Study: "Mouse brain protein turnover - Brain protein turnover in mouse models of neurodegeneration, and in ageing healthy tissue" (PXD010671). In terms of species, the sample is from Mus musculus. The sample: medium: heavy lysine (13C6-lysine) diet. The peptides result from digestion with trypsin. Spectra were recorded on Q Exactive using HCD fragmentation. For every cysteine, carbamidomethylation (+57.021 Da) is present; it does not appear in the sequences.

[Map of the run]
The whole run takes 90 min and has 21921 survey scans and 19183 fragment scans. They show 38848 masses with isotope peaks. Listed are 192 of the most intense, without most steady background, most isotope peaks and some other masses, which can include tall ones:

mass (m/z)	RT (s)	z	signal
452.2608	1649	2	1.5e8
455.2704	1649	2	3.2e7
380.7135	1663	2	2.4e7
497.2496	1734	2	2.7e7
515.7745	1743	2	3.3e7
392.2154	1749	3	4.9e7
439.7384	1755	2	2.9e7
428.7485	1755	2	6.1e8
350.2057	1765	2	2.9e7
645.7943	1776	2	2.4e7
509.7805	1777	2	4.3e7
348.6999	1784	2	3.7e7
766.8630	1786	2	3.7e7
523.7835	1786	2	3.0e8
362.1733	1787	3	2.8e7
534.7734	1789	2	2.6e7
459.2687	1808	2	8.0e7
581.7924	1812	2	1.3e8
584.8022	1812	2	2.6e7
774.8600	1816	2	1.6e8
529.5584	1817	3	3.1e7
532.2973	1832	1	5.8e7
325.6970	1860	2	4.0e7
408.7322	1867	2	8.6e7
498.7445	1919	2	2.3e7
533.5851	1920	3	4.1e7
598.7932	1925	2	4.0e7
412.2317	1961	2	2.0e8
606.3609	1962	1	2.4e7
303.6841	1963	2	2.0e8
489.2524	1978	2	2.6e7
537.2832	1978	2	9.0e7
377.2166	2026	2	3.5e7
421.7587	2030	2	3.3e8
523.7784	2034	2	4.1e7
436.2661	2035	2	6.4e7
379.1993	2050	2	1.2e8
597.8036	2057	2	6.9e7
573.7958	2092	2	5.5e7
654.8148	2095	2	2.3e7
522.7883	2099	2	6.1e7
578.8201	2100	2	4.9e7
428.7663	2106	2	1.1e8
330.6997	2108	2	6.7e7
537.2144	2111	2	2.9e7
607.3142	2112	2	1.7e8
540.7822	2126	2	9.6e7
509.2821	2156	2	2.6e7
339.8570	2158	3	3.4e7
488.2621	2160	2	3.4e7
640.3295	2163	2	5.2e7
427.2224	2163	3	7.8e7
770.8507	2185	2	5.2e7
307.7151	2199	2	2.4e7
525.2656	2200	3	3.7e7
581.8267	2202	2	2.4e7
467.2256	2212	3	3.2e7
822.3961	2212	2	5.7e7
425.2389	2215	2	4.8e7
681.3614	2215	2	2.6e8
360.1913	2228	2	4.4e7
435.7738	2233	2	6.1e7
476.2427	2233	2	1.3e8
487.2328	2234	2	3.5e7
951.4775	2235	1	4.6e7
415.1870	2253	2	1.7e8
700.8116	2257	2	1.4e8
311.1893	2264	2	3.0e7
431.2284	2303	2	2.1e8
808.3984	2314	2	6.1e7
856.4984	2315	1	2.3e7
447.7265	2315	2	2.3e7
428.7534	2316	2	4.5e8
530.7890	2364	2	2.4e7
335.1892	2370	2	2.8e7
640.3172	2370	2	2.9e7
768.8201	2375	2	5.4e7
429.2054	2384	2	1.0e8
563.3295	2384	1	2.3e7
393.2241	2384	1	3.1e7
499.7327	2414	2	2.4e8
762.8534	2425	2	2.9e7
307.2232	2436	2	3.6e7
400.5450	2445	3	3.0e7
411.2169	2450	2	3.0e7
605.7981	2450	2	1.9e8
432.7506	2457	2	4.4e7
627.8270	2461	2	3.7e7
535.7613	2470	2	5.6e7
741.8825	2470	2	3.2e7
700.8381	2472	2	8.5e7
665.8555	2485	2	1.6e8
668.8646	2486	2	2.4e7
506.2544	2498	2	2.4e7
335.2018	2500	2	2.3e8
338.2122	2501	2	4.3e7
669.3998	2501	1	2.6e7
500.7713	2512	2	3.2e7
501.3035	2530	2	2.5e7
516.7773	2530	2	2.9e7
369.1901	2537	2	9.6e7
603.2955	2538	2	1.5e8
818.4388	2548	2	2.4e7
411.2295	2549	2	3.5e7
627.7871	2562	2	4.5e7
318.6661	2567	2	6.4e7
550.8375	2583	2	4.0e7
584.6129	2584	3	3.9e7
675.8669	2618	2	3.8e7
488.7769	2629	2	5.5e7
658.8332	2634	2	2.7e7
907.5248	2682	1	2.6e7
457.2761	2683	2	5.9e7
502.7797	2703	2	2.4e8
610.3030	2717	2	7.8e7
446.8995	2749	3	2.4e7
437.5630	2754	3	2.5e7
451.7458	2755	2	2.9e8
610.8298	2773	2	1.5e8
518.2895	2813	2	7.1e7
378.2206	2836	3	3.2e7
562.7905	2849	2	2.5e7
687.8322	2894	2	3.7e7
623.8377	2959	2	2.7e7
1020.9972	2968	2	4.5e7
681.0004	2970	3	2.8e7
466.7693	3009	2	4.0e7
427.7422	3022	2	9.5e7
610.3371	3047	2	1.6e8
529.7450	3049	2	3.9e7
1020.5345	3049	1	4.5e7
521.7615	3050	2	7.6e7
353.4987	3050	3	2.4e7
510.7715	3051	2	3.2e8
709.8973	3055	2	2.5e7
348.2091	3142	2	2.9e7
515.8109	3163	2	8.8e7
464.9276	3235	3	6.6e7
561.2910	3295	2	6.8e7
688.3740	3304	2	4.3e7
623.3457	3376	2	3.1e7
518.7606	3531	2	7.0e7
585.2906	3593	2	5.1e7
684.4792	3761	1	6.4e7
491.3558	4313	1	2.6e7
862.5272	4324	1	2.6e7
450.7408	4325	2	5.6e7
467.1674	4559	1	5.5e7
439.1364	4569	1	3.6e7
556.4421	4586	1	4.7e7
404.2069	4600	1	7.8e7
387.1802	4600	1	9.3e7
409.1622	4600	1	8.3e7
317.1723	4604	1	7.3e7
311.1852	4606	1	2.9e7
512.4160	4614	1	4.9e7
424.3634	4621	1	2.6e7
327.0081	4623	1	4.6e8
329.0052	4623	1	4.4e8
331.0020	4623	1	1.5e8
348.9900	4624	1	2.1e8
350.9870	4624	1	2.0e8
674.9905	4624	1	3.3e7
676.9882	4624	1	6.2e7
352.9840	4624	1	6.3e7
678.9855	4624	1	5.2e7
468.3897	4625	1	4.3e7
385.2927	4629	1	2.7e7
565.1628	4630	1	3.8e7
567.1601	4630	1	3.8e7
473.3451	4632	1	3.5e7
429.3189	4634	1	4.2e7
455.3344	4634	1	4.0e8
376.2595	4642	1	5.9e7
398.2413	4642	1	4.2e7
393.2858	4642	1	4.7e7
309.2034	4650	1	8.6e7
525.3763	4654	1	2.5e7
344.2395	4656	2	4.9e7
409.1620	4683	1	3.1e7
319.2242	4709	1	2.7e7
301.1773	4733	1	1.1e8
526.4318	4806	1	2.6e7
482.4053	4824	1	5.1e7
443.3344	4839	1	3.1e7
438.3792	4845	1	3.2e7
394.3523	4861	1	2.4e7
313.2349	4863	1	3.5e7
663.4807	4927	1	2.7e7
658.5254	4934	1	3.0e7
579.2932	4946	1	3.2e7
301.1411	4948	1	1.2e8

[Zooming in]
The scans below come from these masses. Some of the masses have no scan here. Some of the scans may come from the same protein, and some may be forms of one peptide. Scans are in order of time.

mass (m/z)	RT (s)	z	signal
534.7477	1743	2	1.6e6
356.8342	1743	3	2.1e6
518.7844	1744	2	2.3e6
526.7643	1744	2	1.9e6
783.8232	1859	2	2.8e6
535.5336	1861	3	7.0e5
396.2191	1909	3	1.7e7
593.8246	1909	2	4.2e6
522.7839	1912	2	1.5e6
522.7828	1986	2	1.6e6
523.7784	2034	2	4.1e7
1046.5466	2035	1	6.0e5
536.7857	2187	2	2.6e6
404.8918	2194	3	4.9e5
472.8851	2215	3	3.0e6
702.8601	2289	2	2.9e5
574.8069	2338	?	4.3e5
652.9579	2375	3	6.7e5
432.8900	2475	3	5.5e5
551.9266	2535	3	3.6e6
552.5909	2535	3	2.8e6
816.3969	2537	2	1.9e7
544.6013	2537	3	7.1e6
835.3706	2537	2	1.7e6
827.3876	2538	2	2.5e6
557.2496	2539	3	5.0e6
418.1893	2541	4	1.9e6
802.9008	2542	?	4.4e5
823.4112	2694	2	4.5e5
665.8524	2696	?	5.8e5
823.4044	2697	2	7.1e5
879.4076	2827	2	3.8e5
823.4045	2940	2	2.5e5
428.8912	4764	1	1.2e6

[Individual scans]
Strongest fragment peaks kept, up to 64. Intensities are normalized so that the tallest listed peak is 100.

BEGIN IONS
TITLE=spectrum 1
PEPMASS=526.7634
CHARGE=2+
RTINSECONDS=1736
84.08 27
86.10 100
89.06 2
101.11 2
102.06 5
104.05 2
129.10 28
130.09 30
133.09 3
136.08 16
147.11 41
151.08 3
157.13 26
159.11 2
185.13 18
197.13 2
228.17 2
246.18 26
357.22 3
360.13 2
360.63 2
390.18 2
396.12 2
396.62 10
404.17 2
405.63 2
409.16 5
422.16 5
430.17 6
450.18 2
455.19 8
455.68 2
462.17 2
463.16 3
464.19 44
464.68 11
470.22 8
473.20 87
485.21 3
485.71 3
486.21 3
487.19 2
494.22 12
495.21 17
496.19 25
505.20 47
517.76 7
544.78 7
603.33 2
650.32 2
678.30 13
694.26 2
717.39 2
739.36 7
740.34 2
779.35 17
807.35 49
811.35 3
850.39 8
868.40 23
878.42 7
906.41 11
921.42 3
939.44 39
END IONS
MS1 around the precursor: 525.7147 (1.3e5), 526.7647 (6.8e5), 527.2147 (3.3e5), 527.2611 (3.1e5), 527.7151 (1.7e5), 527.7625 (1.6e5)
Best hit: IAENVEEVK with a sodium ion in place of a proton (+21.982 Da); the site is not settled - 90%
Protein: Syntaxin-1A (Stx1a, O35526)
Explained peaks: y1 147.11, y2 246.18, y5 603.33, y7 868.40, y8 939.44, y8 2+ 470.22, b2 185.13, b7 807.35, b8 906.41, y1-H2O 129.10, y1-NH3 130.09, y2-H2O 228.17, y3-H2O 357.22, y7-H2O 850.39, y8-H2O 921.42, a2 157.13, a7 779.35, a8 878.42, prec-H2O 2+ 517.76, K-NH3 immonium 84.08, L/I immonium 86.10, K immonium 101.11, E immonium 102.06

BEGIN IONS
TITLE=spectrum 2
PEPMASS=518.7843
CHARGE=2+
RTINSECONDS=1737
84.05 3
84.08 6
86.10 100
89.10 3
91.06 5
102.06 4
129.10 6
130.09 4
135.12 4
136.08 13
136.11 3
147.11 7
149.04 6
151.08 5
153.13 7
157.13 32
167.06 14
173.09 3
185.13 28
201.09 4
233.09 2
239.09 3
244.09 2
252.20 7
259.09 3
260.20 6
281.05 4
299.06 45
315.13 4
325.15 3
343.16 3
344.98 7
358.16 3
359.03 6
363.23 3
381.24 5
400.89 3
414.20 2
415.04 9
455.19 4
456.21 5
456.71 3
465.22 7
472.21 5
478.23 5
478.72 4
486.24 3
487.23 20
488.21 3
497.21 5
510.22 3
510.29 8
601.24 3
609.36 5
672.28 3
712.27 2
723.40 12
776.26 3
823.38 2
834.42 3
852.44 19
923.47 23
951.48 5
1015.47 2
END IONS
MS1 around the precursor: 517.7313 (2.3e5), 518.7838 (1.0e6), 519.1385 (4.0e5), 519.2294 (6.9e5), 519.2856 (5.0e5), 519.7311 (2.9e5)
Against scan 1, this peptide measures about 15.96 Da lighter. Shared peaks include scan 1's b2. Moved by the same mass: scan 1's y7 to 852.44, y8 to 923.47.
Best hit: IAENVEEVK(+6.02) - 99%
Protein: Syntaxin-1A (Stx1a, O35526)
Explained peaks: y1 153.13, y2 252.20, y3 381.24, y4 510.29, y5 609.36, y6 723.40, y7 852.44, y8 923.47, b2 185.13, y1-H2O 135.12, y1-NH3 136.11, y3-H2O 363.23, a2 157.13, internal-AE-CO 173.09, internal-AE 201.09, internal-EN 244.09, internal-EE 259.09, internal-AEN 315.13, internal-ENV-H2O 325.15, internal-ENV 343.16, internal-VEE 358.16, internal-AENV 414.20, internal-ENVE 472.21, E-H2O immonium 84.05, L/I immonium 86.10, E immonium 102.06

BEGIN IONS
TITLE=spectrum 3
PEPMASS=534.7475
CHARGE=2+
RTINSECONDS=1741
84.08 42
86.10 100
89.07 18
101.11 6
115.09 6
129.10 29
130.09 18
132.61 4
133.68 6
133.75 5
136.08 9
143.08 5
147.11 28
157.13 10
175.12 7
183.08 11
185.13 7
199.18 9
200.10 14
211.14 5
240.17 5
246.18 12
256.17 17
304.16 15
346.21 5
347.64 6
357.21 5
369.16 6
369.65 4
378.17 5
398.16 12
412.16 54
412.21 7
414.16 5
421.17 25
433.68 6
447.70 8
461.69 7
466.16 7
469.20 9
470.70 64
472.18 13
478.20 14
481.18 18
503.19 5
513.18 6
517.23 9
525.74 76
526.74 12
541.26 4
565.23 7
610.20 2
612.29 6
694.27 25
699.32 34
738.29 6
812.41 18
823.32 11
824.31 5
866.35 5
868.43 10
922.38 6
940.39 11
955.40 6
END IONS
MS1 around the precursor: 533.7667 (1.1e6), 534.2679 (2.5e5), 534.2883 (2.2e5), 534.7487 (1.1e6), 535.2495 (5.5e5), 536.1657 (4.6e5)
Relative to scan 1, the neutral mass is about 15.97 Da heavier. Recurring here: that scan's b2, y1 and y2. Shifted by that mass, divided by the ion's charge: that scan's b7 to 823.32, b8 to 922.38, y8 to 955.40, y8 2+ to 478.20.
Best hit: IAENVEEVK with a calcium ion in place of two protons (+37.947 Da) (unlocalised) - 90%
Protein: Syntaxin-1A (Stx1a, O35526)
Explained peaks: y1 147.11, y2 246.18, y8 955.40, y8 2+ 478.20, b2 185.13, b4 466.16, b5 565.23, b6 694.27, b7 823.32, b8 922.38, y1-H2O 129.10, y1-NH3 130.09, y3-H2O 357.21, y7-H2O 866.35, y7-H2O 2+ 433.68, y8-H2O 2+ 469.20, a2 157.13, prec-H2O 2+ 525.74, K-NH3 immonium 84.08, L/I immonium 86.10, K immonium 101.11

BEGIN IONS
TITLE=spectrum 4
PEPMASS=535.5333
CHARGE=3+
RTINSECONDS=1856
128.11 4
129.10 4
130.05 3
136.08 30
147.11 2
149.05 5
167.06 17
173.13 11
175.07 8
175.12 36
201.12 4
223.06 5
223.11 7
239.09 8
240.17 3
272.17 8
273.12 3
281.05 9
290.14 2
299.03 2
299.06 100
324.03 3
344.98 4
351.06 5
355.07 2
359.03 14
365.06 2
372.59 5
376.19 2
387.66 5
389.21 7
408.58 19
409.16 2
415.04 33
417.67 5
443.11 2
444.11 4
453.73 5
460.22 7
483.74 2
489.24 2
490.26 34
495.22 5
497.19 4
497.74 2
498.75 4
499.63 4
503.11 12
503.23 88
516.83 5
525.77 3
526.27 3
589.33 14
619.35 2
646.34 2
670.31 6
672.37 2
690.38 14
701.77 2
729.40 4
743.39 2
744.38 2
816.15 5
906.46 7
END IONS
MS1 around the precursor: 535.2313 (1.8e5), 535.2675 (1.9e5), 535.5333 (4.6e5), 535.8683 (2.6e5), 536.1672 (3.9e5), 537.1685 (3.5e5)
Best hit: DSDDDDDVTVTVDR, carrying a calcium ion in place of two protons (+37.947 Da) at an undetermined site - 90%
Protein: Syntaxin-1A (Stx1a, O35526)
Explained peaks: y1 175.12, y2 290.14, y3 389.21, y4 490.26, y5 589.33, y6 690.38, y12 2+ 701.77, y13 3+ 497.19, b7 816.15, y2-NH3 273.12, y6-H2O 672.37, a2 175.07

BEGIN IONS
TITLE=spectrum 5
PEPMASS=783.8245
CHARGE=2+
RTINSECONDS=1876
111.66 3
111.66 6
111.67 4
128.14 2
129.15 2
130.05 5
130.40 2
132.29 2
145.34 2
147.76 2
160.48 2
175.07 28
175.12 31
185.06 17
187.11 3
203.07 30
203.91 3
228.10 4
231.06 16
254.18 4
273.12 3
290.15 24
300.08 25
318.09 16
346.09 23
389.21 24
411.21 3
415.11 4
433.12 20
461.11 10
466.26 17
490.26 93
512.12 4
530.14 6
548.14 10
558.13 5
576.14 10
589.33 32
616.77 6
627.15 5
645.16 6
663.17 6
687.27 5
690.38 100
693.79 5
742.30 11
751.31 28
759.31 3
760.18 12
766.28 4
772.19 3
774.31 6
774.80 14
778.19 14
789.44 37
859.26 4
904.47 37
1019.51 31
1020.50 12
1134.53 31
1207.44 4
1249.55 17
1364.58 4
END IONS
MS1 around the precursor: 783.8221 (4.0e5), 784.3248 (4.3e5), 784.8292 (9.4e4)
Relative to scan 4, the neutral mass is about 37.94 Da lighter. The peaks in common include scan 4's y1, y2, y3, y4, y5 and y6. Moved by the same mass: scan 4's b7 to 778.19.
Best hit: DSDDDDDVTVTVDR - 99%
Protein: Syntaxin-1A (Stx1a, O35526)
Explained peaks: y1 175.12, y2 290.15, y3 389.21, y4 490.26, y5 589.33, y6 690.38, y7 789.44, y8 904.47, y9 1019.51, y10 1134.53, y11 1249.55, y12 1364.58, b2 203.07, b3 318.09, b4 433.12, b5 548.14, b6 663.17, b7 778.19, y2-NH3 273.12, y11-NH3 2+ 616.77, b2-H2O 185.06, b3-H2O 300.08, b4-H2O 415.11, b5-H2O 530.14, b6-H2O 645.16, b7-H2O 760.18, b8-H2O 859.26, a2 175.07, internal-DD 231.06, internal-DDD 346.09, internal-DDDD 461.11

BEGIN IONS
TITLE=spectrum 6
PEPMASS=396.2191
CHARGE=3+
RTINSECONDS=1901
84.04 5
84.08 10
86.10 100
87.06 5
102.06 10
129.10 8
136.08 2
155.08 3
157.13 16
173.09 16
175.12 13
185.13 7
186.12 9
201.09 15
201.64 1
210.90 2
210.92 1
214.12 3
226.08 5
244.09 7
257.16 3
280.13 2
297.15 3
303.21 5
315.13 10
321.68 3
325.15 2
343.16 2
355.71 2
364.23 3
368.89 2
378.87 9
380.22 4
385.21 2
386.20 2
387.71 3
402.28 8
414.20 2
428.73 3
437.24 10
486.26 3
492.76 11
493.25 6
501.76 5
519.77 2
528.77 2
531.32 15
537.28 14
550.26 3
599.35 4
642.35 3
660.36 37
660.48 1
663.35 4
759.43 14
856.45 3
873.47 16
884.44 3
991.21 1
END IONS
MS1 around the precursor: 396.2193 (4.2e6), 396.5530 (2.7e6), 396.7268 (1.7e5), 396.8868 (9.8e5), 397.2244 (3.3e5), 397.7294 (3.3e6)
Relative to scan 2, the neutral mass is about 150.08 Da heavier. Shared peaks include scan 2's b2. Shifted by that mass: that scan's y1 to 303.21 (y2 here), y2 to 402.28 (y3 here), y3 to 531.32 (y4 here), y4 to 660.36 (y5 here), y5 to 759.43 (y6 here).
Best hit: IAENVEEVKR - 99%
Protein: Syntaxin-1A (Stx1a, O35526)
Explained peaks: y1 175.12, y2 303.21, y3 402.28, y3 2+ 201.64, y4 531.32, y5 660.36, y6 759.43, y6 2+ 380.22, y7 873.47, y7 2+ 437.24, y8 2+ 501.76, y9 2+ 537.28, b2 185.13, b8 884.44, y4-H2O 2+ 257.16, y5-H2O 642.35, y5-H2O 2+ 321.68, y7-NH3 856.45, y7-NH3 2+ 428.73, y8-H2O 2+ 492.76, y8-NH3 2+ 493.25, y9-NH3 2+ 528.77, a2 157.13, internal-AE-CO 173.09, internal-NV-CO 186.12, internal-AE 201.09, internal-NV 214.12, internal-EN-H2O 226.08, internal-EN 244.09, internal-AEN 315.13, internal-ENV-H2O 325.15, internal-ENV 343.16, internal-AENV 414.20, E-H2O immonium 84.04, K-NH3 immonium 84.08, L/I immonium 86.10, N immonium 87.06, E immonium 102.06

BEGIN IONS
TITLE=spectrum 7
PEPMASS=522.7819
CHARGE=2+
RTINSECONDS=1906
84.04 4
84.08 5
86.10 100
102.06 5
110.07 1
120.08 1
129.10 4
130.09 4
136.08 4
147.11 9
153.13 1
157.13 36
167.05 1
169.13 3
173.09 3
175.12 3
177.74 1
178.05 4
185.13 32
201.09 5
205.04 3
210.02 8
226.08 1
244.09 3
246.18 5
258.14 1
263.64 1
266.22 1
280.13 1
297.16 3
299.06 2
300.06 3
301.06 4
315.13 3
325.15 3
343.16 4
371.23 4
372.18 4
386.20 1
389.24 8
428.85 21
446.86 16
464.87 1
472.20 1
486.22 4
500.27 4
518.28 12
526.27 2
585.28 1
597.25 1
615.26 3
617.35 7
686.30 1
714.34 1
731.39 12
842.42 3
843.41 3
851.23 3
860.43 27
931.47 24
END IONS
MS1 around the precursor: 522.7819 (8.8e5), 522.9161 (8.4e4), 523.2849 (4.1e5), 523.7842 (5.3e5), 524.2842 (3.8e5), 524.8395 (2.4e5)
Against scan 1, the neutral mass is about 7.96 Da lighter. Recurring here: scan 1's b2, y1 and y2. Shifted by that mass: scan 1's y7 to 860.43, y8 to 931.47.
Best hit: IAENVEE(+14.02)VK - 90%
Protein: Syntaxin-1A (Stx1a, O35526)
Explained peaks: y1 147.11, y2 246.18, y3 389.24, y4 518.28, y5 617.35, y6 731.39, y7 860.43, y8 931.47, b2 185.13, y1-H2O 129.10, y1-NH3 130.09, y3-H2O 371.23, y4-H2O 500.27, y7-H2O 842.42, y7-NH3 843.41, a2 157.13, internal-AE-CO 173.09, internal-AE 201.09, internal-EN-H2O 226.08, internal-EN 244.09, internal-AEN 315.13, internal-ENV-H2O 325.15, internal-ENV 343.16, internal-VEE(+14.02) 372.18, internal-ENVE 472.20, internal-NVEE(+14.02) 486.22, E-H2O immonium 84.04, K-NH3 immonium 84.08, L/I immonium 86.10, E immonium 102.06

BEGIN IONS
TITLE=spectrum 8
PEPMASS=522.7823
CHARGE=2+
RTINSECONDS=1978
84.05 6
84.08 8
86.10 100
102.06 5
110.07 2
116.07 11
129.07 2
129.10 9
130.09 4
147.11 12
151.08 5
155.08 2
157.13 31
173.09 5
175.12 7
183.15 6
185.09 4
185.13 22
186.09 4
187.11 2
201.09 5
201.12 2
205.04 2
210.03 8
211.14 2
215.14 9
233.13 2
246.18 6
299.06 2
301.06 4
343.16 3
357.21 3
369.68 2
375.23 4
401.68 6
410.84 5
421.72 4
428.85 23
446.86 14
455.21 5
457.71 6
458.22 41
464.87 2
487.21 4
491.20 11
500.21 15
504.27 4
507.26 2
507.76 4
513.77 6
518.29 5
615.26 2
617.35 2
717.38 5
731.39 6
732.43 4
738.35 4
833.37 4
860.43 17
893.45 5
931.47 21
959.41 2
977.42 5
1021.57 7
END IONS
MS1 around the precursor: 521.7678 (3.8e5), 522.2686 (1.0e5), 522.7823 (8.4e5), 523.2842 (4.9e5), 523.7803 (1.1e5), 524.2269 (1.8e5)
The same precursor as scan 7. A modification may sit on another residue here, which would move the fragments between the two sites. Shared peaks include that scan's b2, y1, y2, y4, y5, y6, y7 and y8.
Best hit: IAENVE(+14.02)EVK - 80% / IAE(+14.02)NVEEVK - 5% / something unlisted - 15%
Protein: Syntaxin-1A (Stx1a, O35526)
Explained peaks for the leading candidate: y1 147.11, y2 246.18, y3 375.23, y4 518.29, y5 617.35, y6 731.39, y7 860.43, y8 931.47, b2 185.13, y1-H2O 129.10, y1-NH3 130.09, y3-H2O 357.21, y7-H2O 2+ 421.72, a2 157.13, prec-H2O 2+ 513.77, internal-AE-CO 173.09, internal-AE 201.09, internal-ENV 343.16, E-H2O immonium 84.05, K-NH3 immonium 84.08, L/I immonium 86.10, E immonium 102.06

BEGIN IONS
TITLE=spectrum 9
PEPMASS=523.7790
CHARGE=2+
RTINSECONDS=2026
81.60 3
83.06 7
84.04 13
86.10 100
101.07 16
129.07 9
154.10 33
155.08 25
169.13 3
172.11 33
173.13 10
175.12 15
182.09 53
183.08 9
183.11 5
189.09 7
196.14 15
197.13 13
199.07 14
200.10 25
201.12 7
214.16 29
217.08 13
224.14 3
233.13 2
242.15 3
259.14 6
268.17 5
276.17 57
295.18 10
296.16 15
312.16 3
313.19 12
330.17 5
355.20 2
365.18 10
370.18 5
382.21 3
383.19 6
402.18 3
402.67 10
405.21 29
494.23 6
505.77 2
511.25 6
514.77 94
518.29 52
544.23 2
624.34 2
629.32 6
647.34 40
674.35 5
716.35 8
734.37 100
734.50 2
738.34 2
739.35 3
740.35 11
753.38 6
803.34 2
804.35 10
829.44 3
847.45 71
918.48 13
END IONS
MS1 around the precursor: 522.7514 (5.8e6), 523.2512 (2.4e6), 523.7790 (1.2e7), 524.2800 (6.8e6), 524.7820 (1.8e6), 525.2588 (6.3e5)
Best hit: QALSEIETR - 99%
Protein: Syntaxin-1A (Stx1a, O35526)
Explained peaks: y1 175.12, y2 276.17, y3 405.21, y4 518.29, y5 647.34, y6 734.37, y7 847.45, y8 918.48, b2 200.10, b3 313.19, y2-NH3 259.14, y5-H2O 629.32, y7-H2O 829.44, b2-H2O 182.09, b2-NH3 183.08, b3-H2O 295.18, b3-NH3 296.16, b4-H2O 382.21, b4-NH3 383.19, b5-H2O 511.25, b6-H2O 624.34, b7-H2O 753.38, a1 101.07, a2 172.11, prec-H2O 2+ 514.77, internal-LS-CO 173.13, internal-LS-H2O 183.11, internal-SE-CO 189.09, internal-SE-H2O 199.07, internal-LS 201.12, internal-SE 217.08, internal-LSE-H2O 312.16, internal-LSE 330.17, E-H2O immonium 84.04, L/I immonium 86.10

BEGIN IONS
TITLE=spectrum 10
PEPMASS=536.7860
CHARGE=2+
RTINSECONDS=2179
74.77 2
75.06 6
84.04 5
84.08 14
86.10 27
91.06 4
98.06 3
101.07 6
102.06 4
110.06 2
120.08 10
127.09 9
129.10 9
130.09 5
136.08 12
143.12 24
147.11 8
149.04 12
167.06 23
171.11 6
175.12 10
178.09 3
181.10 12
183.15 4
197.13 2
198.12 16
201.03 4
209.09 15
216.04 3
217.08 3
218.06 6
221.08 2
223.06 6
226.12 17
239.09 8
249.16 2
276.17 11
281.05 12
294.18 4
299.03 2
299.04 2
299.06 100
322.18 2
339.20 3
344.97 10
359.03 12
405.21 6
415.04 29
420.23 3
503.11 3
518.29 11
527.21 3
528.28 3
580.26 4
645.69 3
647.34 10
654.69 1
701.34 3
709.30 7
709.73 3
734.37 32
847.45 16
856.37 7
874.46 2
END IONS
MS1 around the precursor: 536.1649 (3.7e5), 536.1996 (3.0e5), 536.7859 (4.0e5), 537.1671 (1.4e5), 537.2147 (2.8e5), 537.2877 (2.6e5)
Relative to scan 9, this peptide measures about 26.01 Da heavier. Shared peaks include scan 9's y1, y2, y3, y4, y5, y6 and y7. Shifted by that mass: that scan's b2 to 226.12, b3 to 339.20.
Best hit: (+26.02)-QALSEIETR - 75% / something unlisted - 25%
Protein: Syntaxin-1A (Stx1a, O35526), if the peptide is right
Explained peaks: y1 175.12, y2 276.17, y3 405.21, y4 518.29, y5 647.34, y6 734.37, y7 847.45, b2 226.12, b3 339.20, b2-NH3 209.09, b3-NH3 322.18, a1 127.09, a2 198.12, E-H2O immonium 84.04, L/I immonium 86.10, Q immonium 101.07, E immonium 102.06

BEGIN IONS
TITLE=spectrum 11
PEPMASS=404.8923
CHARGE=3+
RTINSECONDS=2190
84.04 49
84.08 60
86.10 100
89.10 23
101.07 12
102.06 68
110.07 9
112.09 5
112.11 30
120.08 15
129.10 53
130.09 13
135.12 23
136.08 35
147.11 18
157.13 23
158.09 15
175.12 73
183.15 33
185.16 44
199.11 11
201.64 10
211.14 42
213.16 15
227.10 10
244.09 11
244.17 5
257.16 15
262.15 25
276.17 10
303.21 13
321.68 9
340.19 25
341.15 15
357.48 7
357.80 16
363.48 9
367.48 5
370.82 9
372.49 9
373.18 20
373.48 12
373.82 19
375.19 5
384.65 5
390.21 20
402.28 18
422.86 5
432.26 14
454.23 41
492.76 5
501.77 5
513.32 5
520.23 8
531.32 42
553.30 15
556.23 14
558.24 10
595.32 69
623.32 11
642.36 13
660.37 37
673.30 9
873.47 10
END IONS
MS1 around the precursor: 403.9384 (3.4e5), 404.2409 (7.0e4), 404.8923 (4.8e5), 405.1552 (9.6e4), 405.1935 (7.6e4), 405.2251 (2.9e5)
Compared with scan 6, this peptide measures about 26.02 Da heavier. Shared peaks include scan 6's y1, y2, y3, y3 2+, y4, y5, y7 and y8 2+. Shifted by that mass: that scan's b2 to 211.14.
Best hit: (+26.02)-IAENVEEVKR - 90%
Protein: Syntaxin-1A (Stx1a, O35526)
Explained peaks: y1 175.12, y2 303.21, y3 402.28, y3 2+ 201.64, y4 531.32, y5 660.37, y7 873.47, y8 2+ 501.77, b2 211.14, b3 340.19, b4 454.23, b5 553.30, y1-NH3 158.09, y4-H2O 513.32, y4-H2O 2+ 257.16, y5-H2O 642.36, y5-H2O 2+ 321.68, y8-H2O 2+ 492.76, a1 112.11, a2 183.15, internal-EN 244.09, E-H2O immonium 84.04, K-NH3 immonium 84.08, L/I immonium 86.10, E immonium 102.06, R-NH3 immonium 112.09

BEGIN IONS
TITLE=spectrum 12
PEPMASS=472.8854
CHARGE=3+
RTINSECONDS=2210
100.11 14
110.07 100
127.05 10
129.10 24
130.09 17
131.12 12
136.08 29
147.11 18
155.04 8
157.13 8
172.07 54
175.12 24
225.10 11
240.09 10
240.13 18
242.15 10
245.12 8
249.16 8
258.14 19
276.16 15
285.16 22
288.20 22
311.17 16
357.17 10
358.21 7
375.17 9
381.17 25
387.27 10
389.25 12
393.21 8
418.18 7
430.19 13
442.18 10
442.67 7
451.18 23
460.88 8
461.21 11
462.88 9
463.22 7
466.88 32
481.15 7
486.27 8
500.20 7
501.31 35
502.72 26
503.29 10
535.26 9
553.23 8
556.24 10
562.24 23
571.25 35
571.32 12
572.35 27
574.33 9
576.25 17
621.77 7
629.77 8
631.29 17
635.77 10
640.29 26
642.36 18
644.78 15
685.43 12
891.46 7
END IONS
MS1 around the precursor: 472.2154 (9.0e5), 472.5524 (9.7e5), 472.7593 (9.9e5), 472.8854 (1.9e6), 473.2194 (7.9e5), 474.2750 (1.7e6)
Best hit: HSAILASPNPDEK and a calcium ion in place of two protons (+37.947 Da), position not fixed by the fragments - 25% / something unlisted - 75%
Protein: Syntaxin-1A (Stx1a, O35526), if the peptide is right
Explained peaks: y1 147.11, y2 276.16, y12 2+ 640.29, b2 225.10, b11 2+ 571.25, b12 2+ 635.77, y1-H2O 129.10, y1-NH3 130.09, y2-H2O 258.14, y12-H2O 2+ 631.29, b11-H2O 2+ 562.24, prec-H2O 3+ 466.88, H immonium 110.07

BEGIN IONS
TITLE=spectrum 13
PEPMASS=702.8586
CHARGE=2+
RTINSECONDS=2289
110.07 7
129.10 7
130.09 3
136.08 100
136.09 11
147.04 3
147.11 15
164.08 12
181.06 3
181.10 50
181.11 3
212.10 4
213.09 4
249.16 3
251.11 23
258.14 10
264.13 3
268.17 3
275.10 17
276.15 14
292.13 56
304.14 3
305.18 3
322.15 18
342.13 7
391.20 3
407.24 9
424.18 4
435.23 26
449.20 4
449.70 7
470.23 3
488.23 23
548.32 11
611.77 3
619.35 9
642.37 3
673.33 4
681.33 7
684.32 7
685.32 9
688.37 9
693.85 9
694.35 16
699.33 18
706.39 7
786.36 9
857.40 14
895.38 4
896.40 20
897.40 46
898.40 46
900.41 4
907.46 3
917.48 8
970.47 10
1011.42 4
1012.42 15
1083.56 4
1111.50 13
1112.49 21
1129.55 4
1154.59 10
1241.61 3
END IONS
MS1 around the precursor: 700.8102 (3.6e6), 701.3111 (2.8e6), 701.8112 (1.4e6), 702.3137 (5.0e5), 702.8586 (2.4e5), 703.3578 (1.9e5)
Best hit: (+26.02)-HSAILASPNPDEK - 75% / something unlisted - 25%
Protein: Syntaxin-1A (Stx1a, O35526), if the peptide is right
Explained peaks: y1 147.11, y2 276.15, y4 488.23, y6 699.33, y7 786.36, y8 857.40, y9 970.47, y10 1083.56, y11 1154.59, y12 1241.61, b1 164.08, b2 251.11, b3 322.15, b4 435.23, b5 548.32, b6 619.35, b7 706.39, b9 917.48, b11 1129.55, y1-H2O 129.10, y1-NH3 130.09, y2-H2O 258.14, y4-H2O 470.23, y6-H2O 681.33, b3-H2O 304.14, b7-H2O 688.37, a1 136.09, a4 407.24, prec-H2O 2+ 693.85, prec-NH3 2+ 694.35, internal-PDE 342.13, internal-PNPD 424.18, H immonium 110.07

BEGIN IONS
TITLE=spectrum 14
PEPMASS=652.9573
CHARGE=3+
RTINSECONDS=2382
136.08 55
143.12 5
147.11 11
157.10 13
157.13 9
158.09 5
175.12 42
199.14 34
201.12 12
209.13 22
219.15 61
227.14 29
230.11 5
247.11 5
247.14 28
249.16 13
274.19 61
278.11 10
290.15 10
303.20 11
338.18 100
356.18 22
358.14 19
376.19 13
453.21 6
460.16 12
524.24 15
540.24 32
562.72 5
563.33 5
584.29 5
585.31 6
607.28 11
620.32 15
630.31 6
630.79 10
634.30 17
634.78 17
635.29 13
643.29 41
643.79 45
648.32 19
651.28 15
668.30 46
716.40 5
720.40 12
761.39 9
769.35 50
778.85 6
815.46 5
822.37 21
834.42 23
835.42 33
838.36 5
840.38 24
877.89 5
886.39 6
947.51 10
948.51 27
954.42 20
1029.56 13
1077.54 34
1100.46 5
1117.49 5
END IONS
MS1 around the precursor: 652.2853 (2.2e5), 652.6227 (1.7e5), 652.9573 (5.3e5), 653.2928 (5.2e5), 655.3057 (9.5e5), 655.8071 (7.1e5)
Best hit: FVEVM(+15.99)SEYNATQSDYR via the M+2 peak - 99%
Protein: Syntaxin-1A (Stx1a, O35526)
Explained peaks: y1 175.12, y2 338.18, y3 453.21, y4 540.24, y5 668.30, y6 769.35, y7 840.38, y8 954.42, y9 1117.49, b2 247.14, b3 376.19, b7 838.36, y1-NH3 158.09, y5-NH3 651.28, y7-H2O 822.37, y9-NH3 1100.46, a2 219.15, internal-TQ 230.11, internal-VM(+15.99) 247.11, internal-YN 278.11, Y immonium 136.08

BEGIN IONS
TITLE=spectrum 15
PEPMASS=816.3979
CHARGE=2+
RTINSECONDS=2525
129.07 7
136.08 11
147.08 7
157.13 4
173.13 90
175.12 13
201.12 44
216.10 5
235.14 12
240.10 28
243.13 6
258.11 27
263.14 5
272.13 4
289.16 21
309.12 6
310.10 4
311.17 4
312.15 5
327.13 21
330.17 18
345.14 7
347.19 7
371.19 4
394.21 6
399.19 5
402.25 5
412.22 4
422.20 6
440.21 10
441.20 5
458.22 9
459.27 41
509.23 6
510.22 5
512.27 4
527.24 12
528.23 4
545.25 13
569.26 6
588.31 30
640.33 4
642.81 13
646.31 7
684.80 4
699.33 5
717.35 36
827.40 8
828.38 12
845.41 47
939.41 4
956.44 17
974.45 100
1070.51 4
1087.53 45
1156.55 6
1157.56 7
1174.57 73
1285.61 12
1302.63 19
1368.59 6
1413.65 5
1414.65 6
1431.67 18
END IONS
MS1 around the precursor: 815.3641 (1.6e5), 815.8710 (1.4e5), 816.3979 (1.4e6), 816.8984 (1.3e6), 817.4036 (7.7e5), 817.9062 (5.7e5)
Best hit: SIEQSIEQEEGLNR - 99%
Protein: Syntaxin-1A (Stx1a, O35526)
Explained peaks: y1 175.12, y2 289.16, y3 402.25, y4 459.27, y5 588.31, y6 717.35, y7 845.41, y8 974.45, y9 1087.53, y10 1174.57, y11 1302.63, y12 1431.67, b2 201.12, b3 330.17, b4 458.22, b5 545.25, y2-NH3 272.13, y7-H2O 827.40, y7-NH3 828.38, y8-H2O 956.44, y9-NH3 1070.51, y10-H2O 1156.55, y11-NH3 1285.61, y11-H2O 2+ 642.81, y12-H2O 1413.65, y12-NH3 1414.65, b3-H2O 312.15, b4-H2O 440.21, b4-NH3 441.20, b5-H2O 527.24, b5-NH3 528.23, b6-H2O 640.33, a2 173.13, internal-QS 216.10, internal-EQ-H2O 240.10, internal-IE 243.13, internal-EQ 258.11, internal-EQS-H2O 327.13, internal-EQS 345.14, internal-IEQ 371.19, y10-H2O isotope 1157.56

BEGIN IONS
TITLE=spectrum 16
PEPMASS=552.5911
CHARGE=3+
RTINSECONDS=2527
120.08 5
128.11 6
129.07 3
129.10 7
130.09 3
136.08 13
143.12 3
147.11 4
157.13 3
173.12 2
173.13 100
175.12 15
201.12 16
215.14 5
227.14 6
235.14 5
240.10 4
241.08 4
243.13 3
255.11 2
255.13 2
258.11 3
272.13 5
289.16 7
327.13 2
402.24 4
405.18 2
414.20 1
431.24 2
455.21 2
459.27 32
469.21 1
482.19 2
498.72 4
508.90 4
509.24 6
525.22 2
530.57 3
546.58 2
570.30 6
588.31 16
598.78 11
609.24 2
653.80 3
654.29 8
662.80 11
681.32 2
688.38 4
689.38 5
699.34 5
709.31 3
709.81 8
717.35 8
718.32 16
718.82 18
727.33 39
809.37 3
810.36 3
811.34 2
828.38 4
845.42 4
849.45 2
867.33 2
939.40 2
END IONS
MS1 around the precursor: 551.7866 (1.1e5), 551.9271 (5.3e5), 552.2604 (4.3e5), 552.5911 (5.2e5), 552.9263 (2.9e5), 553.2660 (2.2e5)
Compared with scan 15, the neutral mass is about 23.97 Da heavier. Recurring here: that scan's b2, y1, y2, y3, y4, y5 and y6. Shifted by that mass: scan 15's b4 to 482.19.
Best hit: SIEQSIEQEEGLNR + an aluminium ion in place of three protons (+23.958 Da) (site open) - 90%
Protein: Syntaxin-1A (Stx1a, O35526)
Explained peaks: y1 175.12, y2 289.16, y3 402.24, y4 459.27, y5 588.31, y6 717.35, b2 201.12, b4 482.19, b7 811.34, b8 939.40, y2-NH3 272.13, y5-H2O 570.30, y6-H2O 699.34, y7-NH3 828.38, y7-H2O 2+ 414.20, a2 173.13, prec-H2O 3+ 546.58, internal-IE-CO 215.14, internal-EQ-H2O 240.10, internal-IE 243.13, internal-EQ 258.11

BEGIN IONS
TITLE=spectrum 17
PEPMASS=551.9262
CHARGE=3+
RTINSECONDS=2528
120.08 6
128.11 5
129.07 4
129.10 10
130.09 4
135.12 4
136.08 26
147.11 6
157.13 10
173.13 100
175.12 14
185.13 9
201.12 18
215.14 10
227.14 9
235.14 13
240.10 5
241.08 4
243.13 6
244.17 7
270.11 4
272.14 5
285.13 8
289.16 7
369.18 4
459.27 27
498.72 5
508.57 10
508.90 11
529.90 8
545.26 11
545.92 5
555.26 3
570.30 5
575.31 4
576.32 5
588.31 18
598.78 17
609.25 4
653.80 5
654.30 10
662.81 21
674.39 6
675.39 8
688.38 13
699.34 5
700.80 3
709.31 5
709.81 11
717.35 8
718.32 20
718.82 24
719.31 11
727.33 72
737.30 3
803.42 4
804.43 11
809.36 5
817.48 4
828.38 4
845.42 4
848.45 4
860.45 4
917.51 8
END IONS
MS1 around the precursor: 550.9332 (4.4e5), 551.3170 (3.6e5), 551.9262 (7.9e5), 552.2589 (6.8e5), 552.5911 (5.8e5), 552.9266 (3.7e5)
Relative to scan 15, this peptide measures about 21.98 Da heavier. Shared peaks include scan 15's b2, b5, y1, y2, y4, y5, y6 and y7.
Best hit: SIEQSIEQEEGLNR and a sodium ion in place of a proton (+21.982 Da), position not fixed by the fragments - 90%
Protein: Syntaxin-1A (Stx1a, O35526)
Explained peaks: y1 175.12, y2 289.16, y4 459.27, y5 588.31, y6 717.35, y7 845.42, y8 2+ 498.72, y9 2+ 555.26, y10 2+ 598.78, y11 2+ 662.81, y12 2+ 727.33, b2 201.12, b5 545.26, b7 809.36, y2-NH3 272.14, y5-H2O 570.30, y6-H2O 699.34, y7-NH3 828.38, y11-H2O 2+ 653.80, y11-NH3 2+ 654.30, y12-H2O 2+ 718.32, y12-NH3 2+ 718.82, a2 173.13, prec-H2O 3+ 545.92, internal-IE-CO 215.14, internal-IE 243.13

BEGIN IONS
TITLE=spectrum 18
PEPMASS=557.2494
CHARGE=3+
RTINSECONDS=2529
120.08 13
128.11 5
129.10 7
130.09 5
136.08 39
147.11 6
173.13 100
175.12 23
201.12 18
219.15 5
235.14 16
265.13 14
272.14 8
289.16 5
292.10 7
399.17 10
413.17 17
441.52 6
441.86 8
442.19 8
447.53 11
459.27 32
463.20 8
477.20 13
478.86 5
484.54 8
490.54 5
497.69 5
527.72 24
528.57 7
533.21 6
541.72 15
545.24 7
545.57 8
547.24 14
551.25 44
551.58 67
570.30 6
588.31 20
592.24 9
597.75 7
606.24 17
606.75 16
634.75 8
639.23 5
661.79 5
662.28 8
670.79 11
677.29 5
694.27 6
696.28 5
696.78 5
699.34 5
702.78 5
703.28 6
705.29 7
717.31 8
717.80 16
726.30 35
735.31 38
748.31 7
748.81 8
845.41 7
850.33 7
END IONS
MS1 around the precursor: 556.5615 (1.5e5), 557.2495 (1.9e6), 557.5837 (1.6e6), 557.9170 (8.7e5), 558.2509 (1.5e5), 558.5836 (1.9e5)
Compared with scan 15, this peptide measures about 37.95 Da heavier. The peaks in common include that scan's b2, y1, y2, y4, y5 and y7.
Best hit: SIEQSIEQEEGLNR + a calcium ion in place of two protons (+37.947 Da) (site open) - 90%
Protein: Syntaxin-1A (Stx1a, O35526)
Explained peaks: y1 175.12, y2 289.16, y4 459.27, y5 588.31, y7 845.41, y11 2+ 670.79, y11 3+ 447.53, y12 2+ 735.31, y12 3+ 490.54, b2 201.12, y2-NH3 272.14, y5-H2O 570.30, y6-H2O 699.34, y8-H2O 2+ 497.69, y10-H2O 2+ 597.75, y11-H2O 2+ 661.79, y11-NH3 2+ 662.28, y12-H2O 2+ 726.30, a2 173.13, prec-H2O 3+ 551.25, prec-NH3 3+ 551.58

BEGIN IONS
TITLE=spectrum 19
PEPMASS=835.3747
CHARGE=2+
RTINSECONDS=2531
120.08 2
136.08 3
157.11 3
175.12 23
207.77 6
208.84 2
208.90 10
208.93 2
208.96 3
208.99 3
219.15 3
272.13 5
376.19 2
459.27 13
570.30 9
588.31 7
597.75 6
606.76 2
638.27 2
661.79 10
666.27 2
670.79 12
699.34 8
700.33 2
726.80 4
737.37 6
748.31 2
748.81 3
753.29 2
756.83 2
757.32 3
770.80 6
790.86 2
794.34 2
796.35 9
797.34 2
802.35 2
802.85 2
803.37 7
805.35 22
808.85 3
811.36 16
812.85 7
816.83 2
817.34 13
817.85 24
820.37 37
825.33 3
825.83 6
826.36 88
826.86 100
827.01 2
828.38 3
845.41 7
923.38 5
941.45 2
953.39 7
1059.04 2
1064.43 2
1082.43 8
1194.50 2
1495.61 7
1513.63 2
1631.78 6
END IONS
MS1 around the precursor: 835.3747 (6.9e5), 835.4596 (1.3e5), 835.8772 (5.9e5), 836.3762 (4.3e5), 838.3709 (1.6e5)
Best hit: none found

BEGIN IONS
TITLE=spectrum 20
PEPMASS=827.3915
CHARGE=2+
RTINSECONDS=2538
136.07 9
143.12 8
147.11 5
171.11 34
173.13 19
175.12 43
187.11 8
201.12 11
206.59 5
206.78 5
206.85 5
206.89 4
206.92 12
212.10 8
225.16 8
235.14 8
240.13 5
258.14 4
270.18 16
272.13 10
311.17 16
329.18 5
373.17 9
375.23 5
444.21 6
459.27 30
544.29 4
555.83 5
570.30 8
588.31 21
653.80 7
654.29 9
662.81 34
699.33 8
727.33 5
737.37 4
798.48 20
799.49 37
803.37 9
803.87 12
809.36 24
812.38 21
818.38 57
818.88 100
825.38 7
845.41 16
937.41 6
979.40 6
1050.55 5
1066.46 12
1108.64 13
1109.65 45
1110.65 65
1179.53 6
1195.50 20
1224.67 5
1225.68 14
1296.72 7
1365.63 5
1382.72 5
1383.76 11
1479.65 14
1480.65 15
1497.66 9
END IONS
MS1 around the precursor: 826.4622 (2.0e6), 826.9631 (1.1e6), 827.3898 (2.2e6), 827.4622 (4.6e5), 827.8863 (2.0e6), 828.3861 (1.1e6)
The same neutral mass as scan 17, at another charge and at about the same time. A modification may sit on another residue here, which would move the fragments between the two sites. Shared peaks include that scan's b2, b7, y1, y4, y5, y7 and y12 2+.
Best hit: SIEQSIEQEEGLNR, carrying a sodium ion in place of a proton (+21.982 Da) at an undetermined site - 80% / SIQESIEQEEGLNR plus a sodium ion in place of a proton (+21.982 Da), site not determined - 5%
Protein: Syntaxin-1A (Stx1a, O35526), if the peptide is right
Explained peaks for the leading candidate: y1 175.12, y4 459.27, y5 588.31, y7 845.41, y12 2+ 727.33, b2 201.12, b7 809.36, b9 1066.46, b10 1195.50, b13 1479.65, y2-NH3 272.13, y5-H2O 570.30, y6-H2O 699.33, a2 173.13, prec-H2O 2+ 818.38, prec-NH3 2+ 818.88, internal-GL-CO 143.12, internal-GL 171.11, internal-QSI-H2O 311.17, internal-QSI 329.18, b13 isotope 1480.65

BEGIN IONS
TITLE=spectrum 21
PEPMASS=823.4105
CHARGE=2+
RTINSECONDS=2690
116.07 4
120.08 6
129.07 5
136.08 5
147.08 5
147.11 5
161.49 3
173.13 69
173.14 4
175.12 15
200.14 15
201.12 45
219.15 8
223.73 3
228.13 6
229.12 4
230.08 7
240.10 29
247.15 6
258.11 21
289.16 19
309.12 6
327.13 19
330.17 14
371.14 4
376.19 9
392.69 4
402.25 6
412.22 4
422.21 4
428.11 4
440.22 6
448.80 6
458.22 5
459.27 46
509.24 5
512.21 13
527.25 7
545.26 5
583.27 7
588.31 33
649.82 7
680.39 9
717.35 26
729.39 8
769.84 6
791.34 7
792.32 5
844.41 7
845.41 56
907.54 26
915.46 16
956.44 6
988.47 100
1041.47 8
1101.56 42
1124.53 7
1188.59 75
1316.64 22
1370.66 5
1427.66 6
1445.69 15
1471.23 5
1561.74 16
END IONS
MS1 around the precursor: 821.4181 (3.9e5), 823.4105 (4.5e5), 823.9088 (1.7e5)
Relative to scan 15, this peptide measures about 14.03 Da heavier. Shared peaks include that scan's b5, y1, y2, y3, y4, y5, y6 and y7. Moved by the same mass: that scan's y8 to 988.47, y9 to 1101.56, y10 to 1188.59, y11 to 1316.64, y12 to 1445.69.
Best hit: SIEQSIE(+14.02)QEEGLNR - 90%
Protein: Syntaxin-1A (Stx1a, O35526)
Explained peaks: y1 175.12, y2 289.16, y3 402.25, y4 459.27, y5 588.31, y6 717.35, y7 845.41, y8 988.47, y9 1101.56, y10 1188.59, y11 1316.64, y12 1445.69, b2 201.12, b3 330.17, b4 458.22, b5 545.26, y11-H2O 2+ 649.82, y12-H2O 1427.66, b4-H2O 440.22, b5-H2O 527.25, b9-NH3 1041.47, a2 173.13, internal-LN-CO 200.14, internal-LN 228.13, internal-EQ-H2O 240.10, internal-EQ 258.11

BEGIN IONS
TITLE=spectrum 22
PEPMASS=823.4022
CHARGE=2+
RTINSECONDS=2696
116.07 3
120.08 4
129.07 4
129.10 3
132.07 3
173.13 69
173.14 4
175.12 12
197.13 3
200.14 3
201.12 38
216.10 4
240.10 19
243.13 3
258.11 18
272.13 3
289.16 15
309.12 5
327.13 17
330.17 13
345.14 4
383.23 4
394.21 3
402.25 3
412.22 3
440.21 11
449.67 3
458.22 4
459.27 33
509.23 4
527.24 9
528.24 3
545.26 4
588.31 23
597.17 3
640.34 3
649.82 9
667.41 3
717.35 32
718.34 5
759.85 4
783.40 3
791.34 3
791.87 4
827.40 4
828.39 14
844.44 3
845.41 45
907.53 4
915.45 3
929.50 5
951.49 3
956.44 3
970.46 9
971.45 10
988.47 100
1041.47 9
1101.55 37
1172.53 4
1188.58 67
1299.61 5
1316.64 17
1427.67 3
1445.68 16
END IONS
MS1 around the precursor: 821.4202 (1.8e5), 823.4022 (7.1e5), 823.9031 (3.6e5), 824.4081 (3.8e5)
Same precursor as scan 21 and at about the same time. Recurring here: scan 21's y5, y6, y7, y8, y9, y10, y11 and y12.
Best hit: SIEQSIE(+14.02)QEEGLNR - 90%
Protein: Syntaxin-1A (Stx1a, O35526)
Explained peaks: y1 175.12, y2 289.16, y3 402.25, y4 459.27, y5 588.31, y6 717.35, y7 845.41, y8 988.47, y9 1101.55, y10 1188.58, y11 1316.64, y12 1445.68, b2 201.12, b3 330.17, b4 458.22, b5 545.26, y2-NH3 272.13, y7-H2O 827.40, y7-NH3 828.39, y8-H2O 970.46, y8-NH3 971.45, y11-NH3 1299.61, y11-H2O 2+ 649.82, y12-H2O 1427.67, b4-H2O 440.21, b5-H2O 527.24, b5-NH3 528.24, b6-H2O 640.34, b9-NH3 1041.47, a2 173.13, internal-QS 216.10, internal-EQ-H2O 240.10, internal-IE 243.13, internal-EQ 258.11, internal-EQS-H2O 327.13, internal-EQS 345.14

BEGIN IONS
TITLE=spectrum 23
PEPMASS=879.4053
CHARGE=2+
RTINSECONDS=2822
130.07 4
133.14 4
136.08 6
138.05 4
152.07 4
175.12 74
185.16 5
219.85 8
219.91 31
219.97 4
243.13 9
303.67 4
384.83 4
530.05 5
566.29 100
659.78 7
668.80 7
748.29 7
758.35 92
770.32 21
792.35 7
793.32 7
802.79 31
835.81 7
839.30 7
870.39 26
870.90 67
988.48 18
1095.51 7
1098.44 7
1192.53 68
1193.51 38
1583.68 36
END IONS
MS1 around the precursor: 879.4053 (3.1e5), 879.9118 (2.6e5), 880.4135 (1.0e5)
Best hit: IEYNVEHAVDYVER, carrying a sodium ion in place of a proton (+21.982 Da) at an undetermined site - 40% / something unlisted - 60%
Protein: Syntaxin-1A (Stx1a, O35526), if the peptide is right
Explained peaks: y1 175.12, y4 566.29, y8 988.48, y12 2+ 758.35, b2 243.13, b6 770.32, b10 1192.53, b13 2+ 792.35, prec-H2O 2+ 870.39, prec-NH3 2+ 870.90, Y immonium 136.08

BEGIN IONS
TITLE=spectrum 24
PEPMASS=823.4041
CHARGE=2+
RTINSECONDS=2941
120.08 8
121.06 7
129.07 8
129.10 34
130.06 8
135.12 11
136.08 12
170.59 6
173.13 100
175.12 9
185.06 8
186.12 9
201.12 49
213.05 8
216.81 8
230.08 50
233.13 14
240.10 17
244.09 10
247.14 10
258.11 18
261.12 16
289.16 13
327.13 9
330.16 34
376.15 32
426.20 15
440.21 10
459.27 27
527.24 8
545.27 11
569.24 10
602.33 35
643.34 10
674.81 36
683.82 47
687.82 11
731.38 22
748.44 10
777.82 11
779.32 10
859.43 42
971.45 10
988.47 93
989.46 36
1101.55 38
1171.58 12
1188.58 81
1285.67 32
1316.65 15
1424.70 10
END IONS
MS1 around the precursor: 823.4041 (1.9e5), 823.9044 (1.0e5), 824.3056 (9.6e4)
Same precursor as scan 22, but 4 min later. A modification may sit on another residue here, which would move the fragments between the two sites. Recurring here: scan 22's b3, y1, y2, y4, y8, y9, y10 and y11.
Best hit: SIEQSIEQEE(+14.02)GLNR - 85% / something unlisted - 15%
Protein: Syntaxin-1A (Stx1a, O35526)
Explained peaks: y1 175.12, y2 289.16, y4 459.27, y5 602.33, y6 731.38, y7 859.43, y8 988.47, y9 1101.55, y10 1188.58, y11 1316.65, b2 201.12, b3 330.16, y8-NH3 971.45, y10-NH3 1171.58, b4-H2O 440.21, b5-H2O 527.24, a2 173.13, internal-EQ-H2O 240.10, internal-EQ 258.11

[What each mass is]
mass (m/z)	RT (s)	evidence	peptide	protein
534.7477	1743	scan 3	IAENVEEVK and a calcium ion in place of two protons (+37.947 Da), position not fixed by the fragments	Stx1a
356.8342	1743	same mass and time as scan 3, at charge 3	IAENVEEVK + a calcium ion in place of two protons (+37.947 Da) (site open)	Stx1a
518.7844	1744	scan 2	IAENVEEVK(+6.02)	Stx1a
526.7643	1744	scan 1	IAENVEEVK + a sodium ion in place of a proton (+21.982 Da) (site open)	Stx1a
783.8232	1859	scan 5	DSDDDDDVTVTVDR	Stx1a
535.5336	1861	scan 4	DSDDDDDVTVTVDR and a calcium ion in place of two protons (+37.947 Da), position not fixed by the fragments	Stx1a
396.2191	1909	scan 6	IAENVEEVKR	Stx1a
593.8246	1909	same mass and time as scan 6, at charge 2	IAENVEEVKR	Stx1a
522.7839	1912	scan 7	IAENVEE(+14.02)VK	Stx1a
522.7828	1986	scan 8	IAENVE(+14.02)EVK (site uncertain)	Stx1a
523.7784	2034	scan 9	QALSEIETR	Stx1a
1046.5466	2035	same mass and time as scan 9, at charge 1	QALSEIETR	Stx1a
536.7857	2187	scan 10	(+26.02)-QALSEIETR (uncertain)	Stx1a, if the peptide is right
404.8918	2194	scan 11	(+26.02)-IAENVEEVKR	Stx1a
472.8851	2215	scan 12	HSAILASPNPDEK, carrying a calcium ion in place of two protons (+37.947 Da) at an undetermined site (only a guess)	Stx1a, if the peptide is right
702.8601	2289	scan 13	(+26.02)-HSAILASPNPDEK (uncertain)	Stx1a, if the peptide is right
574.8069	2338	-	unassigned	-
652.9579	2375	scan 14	FVEVM(+15.99)SEYNATQSDYR via the M+2 peak	Stx1a
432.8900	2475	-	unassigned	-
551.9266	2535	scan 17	SIEQSIEQEEGLNR plus a sodium ion in place of a proton (+21.982 Da), site not determined	Stx1a
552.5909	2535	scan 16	SIEQSIEQEEGLNR + an aluminium ion in place of three protons (+23.958 Da) (site open)	Stx1a
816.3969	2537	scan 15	SIEQSIEQEEGLNR	Stx1a
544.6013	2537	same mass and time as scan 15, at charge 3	SIEQSIEQEEGLNR	Stx1a
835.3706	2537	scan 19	unassigned	-
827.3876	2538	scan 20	SIEQSIEQEEGLNR plus a sodium ion in place of a proton (+21.982 Da), site not determined (uncertain)	Stx1a, if the peptide is right
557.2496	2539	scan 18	SIEQSIEQEEGLNR plus a calcium ion in place of two protons (+37.947 Da), site not determined	Stx1a
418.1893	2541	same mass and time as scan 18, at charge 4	SIEQSIEQEEGLNR, carrying a calcium ion in place of two protons (+37.947 Da) at an undetermined site	Stx1a
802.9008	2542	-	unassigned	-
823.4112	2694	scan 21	SIEQSIE(+14.02)QEEGLNR	Stx1a
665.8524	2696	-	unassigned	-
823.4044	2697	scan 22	SIEQSIE(+14.02)QEEGLNR	Stx1a
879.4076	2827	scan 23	IEYNVEHAVDYVER plus a sodium ion in place of a proton (+21.982 Da), site not determined (only a guess)	Stx1a, if the peptide is right
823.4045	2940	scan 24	SIEQSIEQEE(+14.02)GLNR	Stx1a
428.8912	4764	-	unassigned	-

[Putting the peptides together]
- Scans 1, 2, 3, 4, 5, 6, 7, 8, 9, 11, 14, 15, 16, 17, 18, 21, 22 and 24: 6 peptides of Syntaxin-1A (Stx1a, O35526). These scans cover residues 13-26, 47-56, 95-108, 127-142 and 190-198 of its 288 residues. Scans 10, 12, 13, 20 and 23 may belong here too.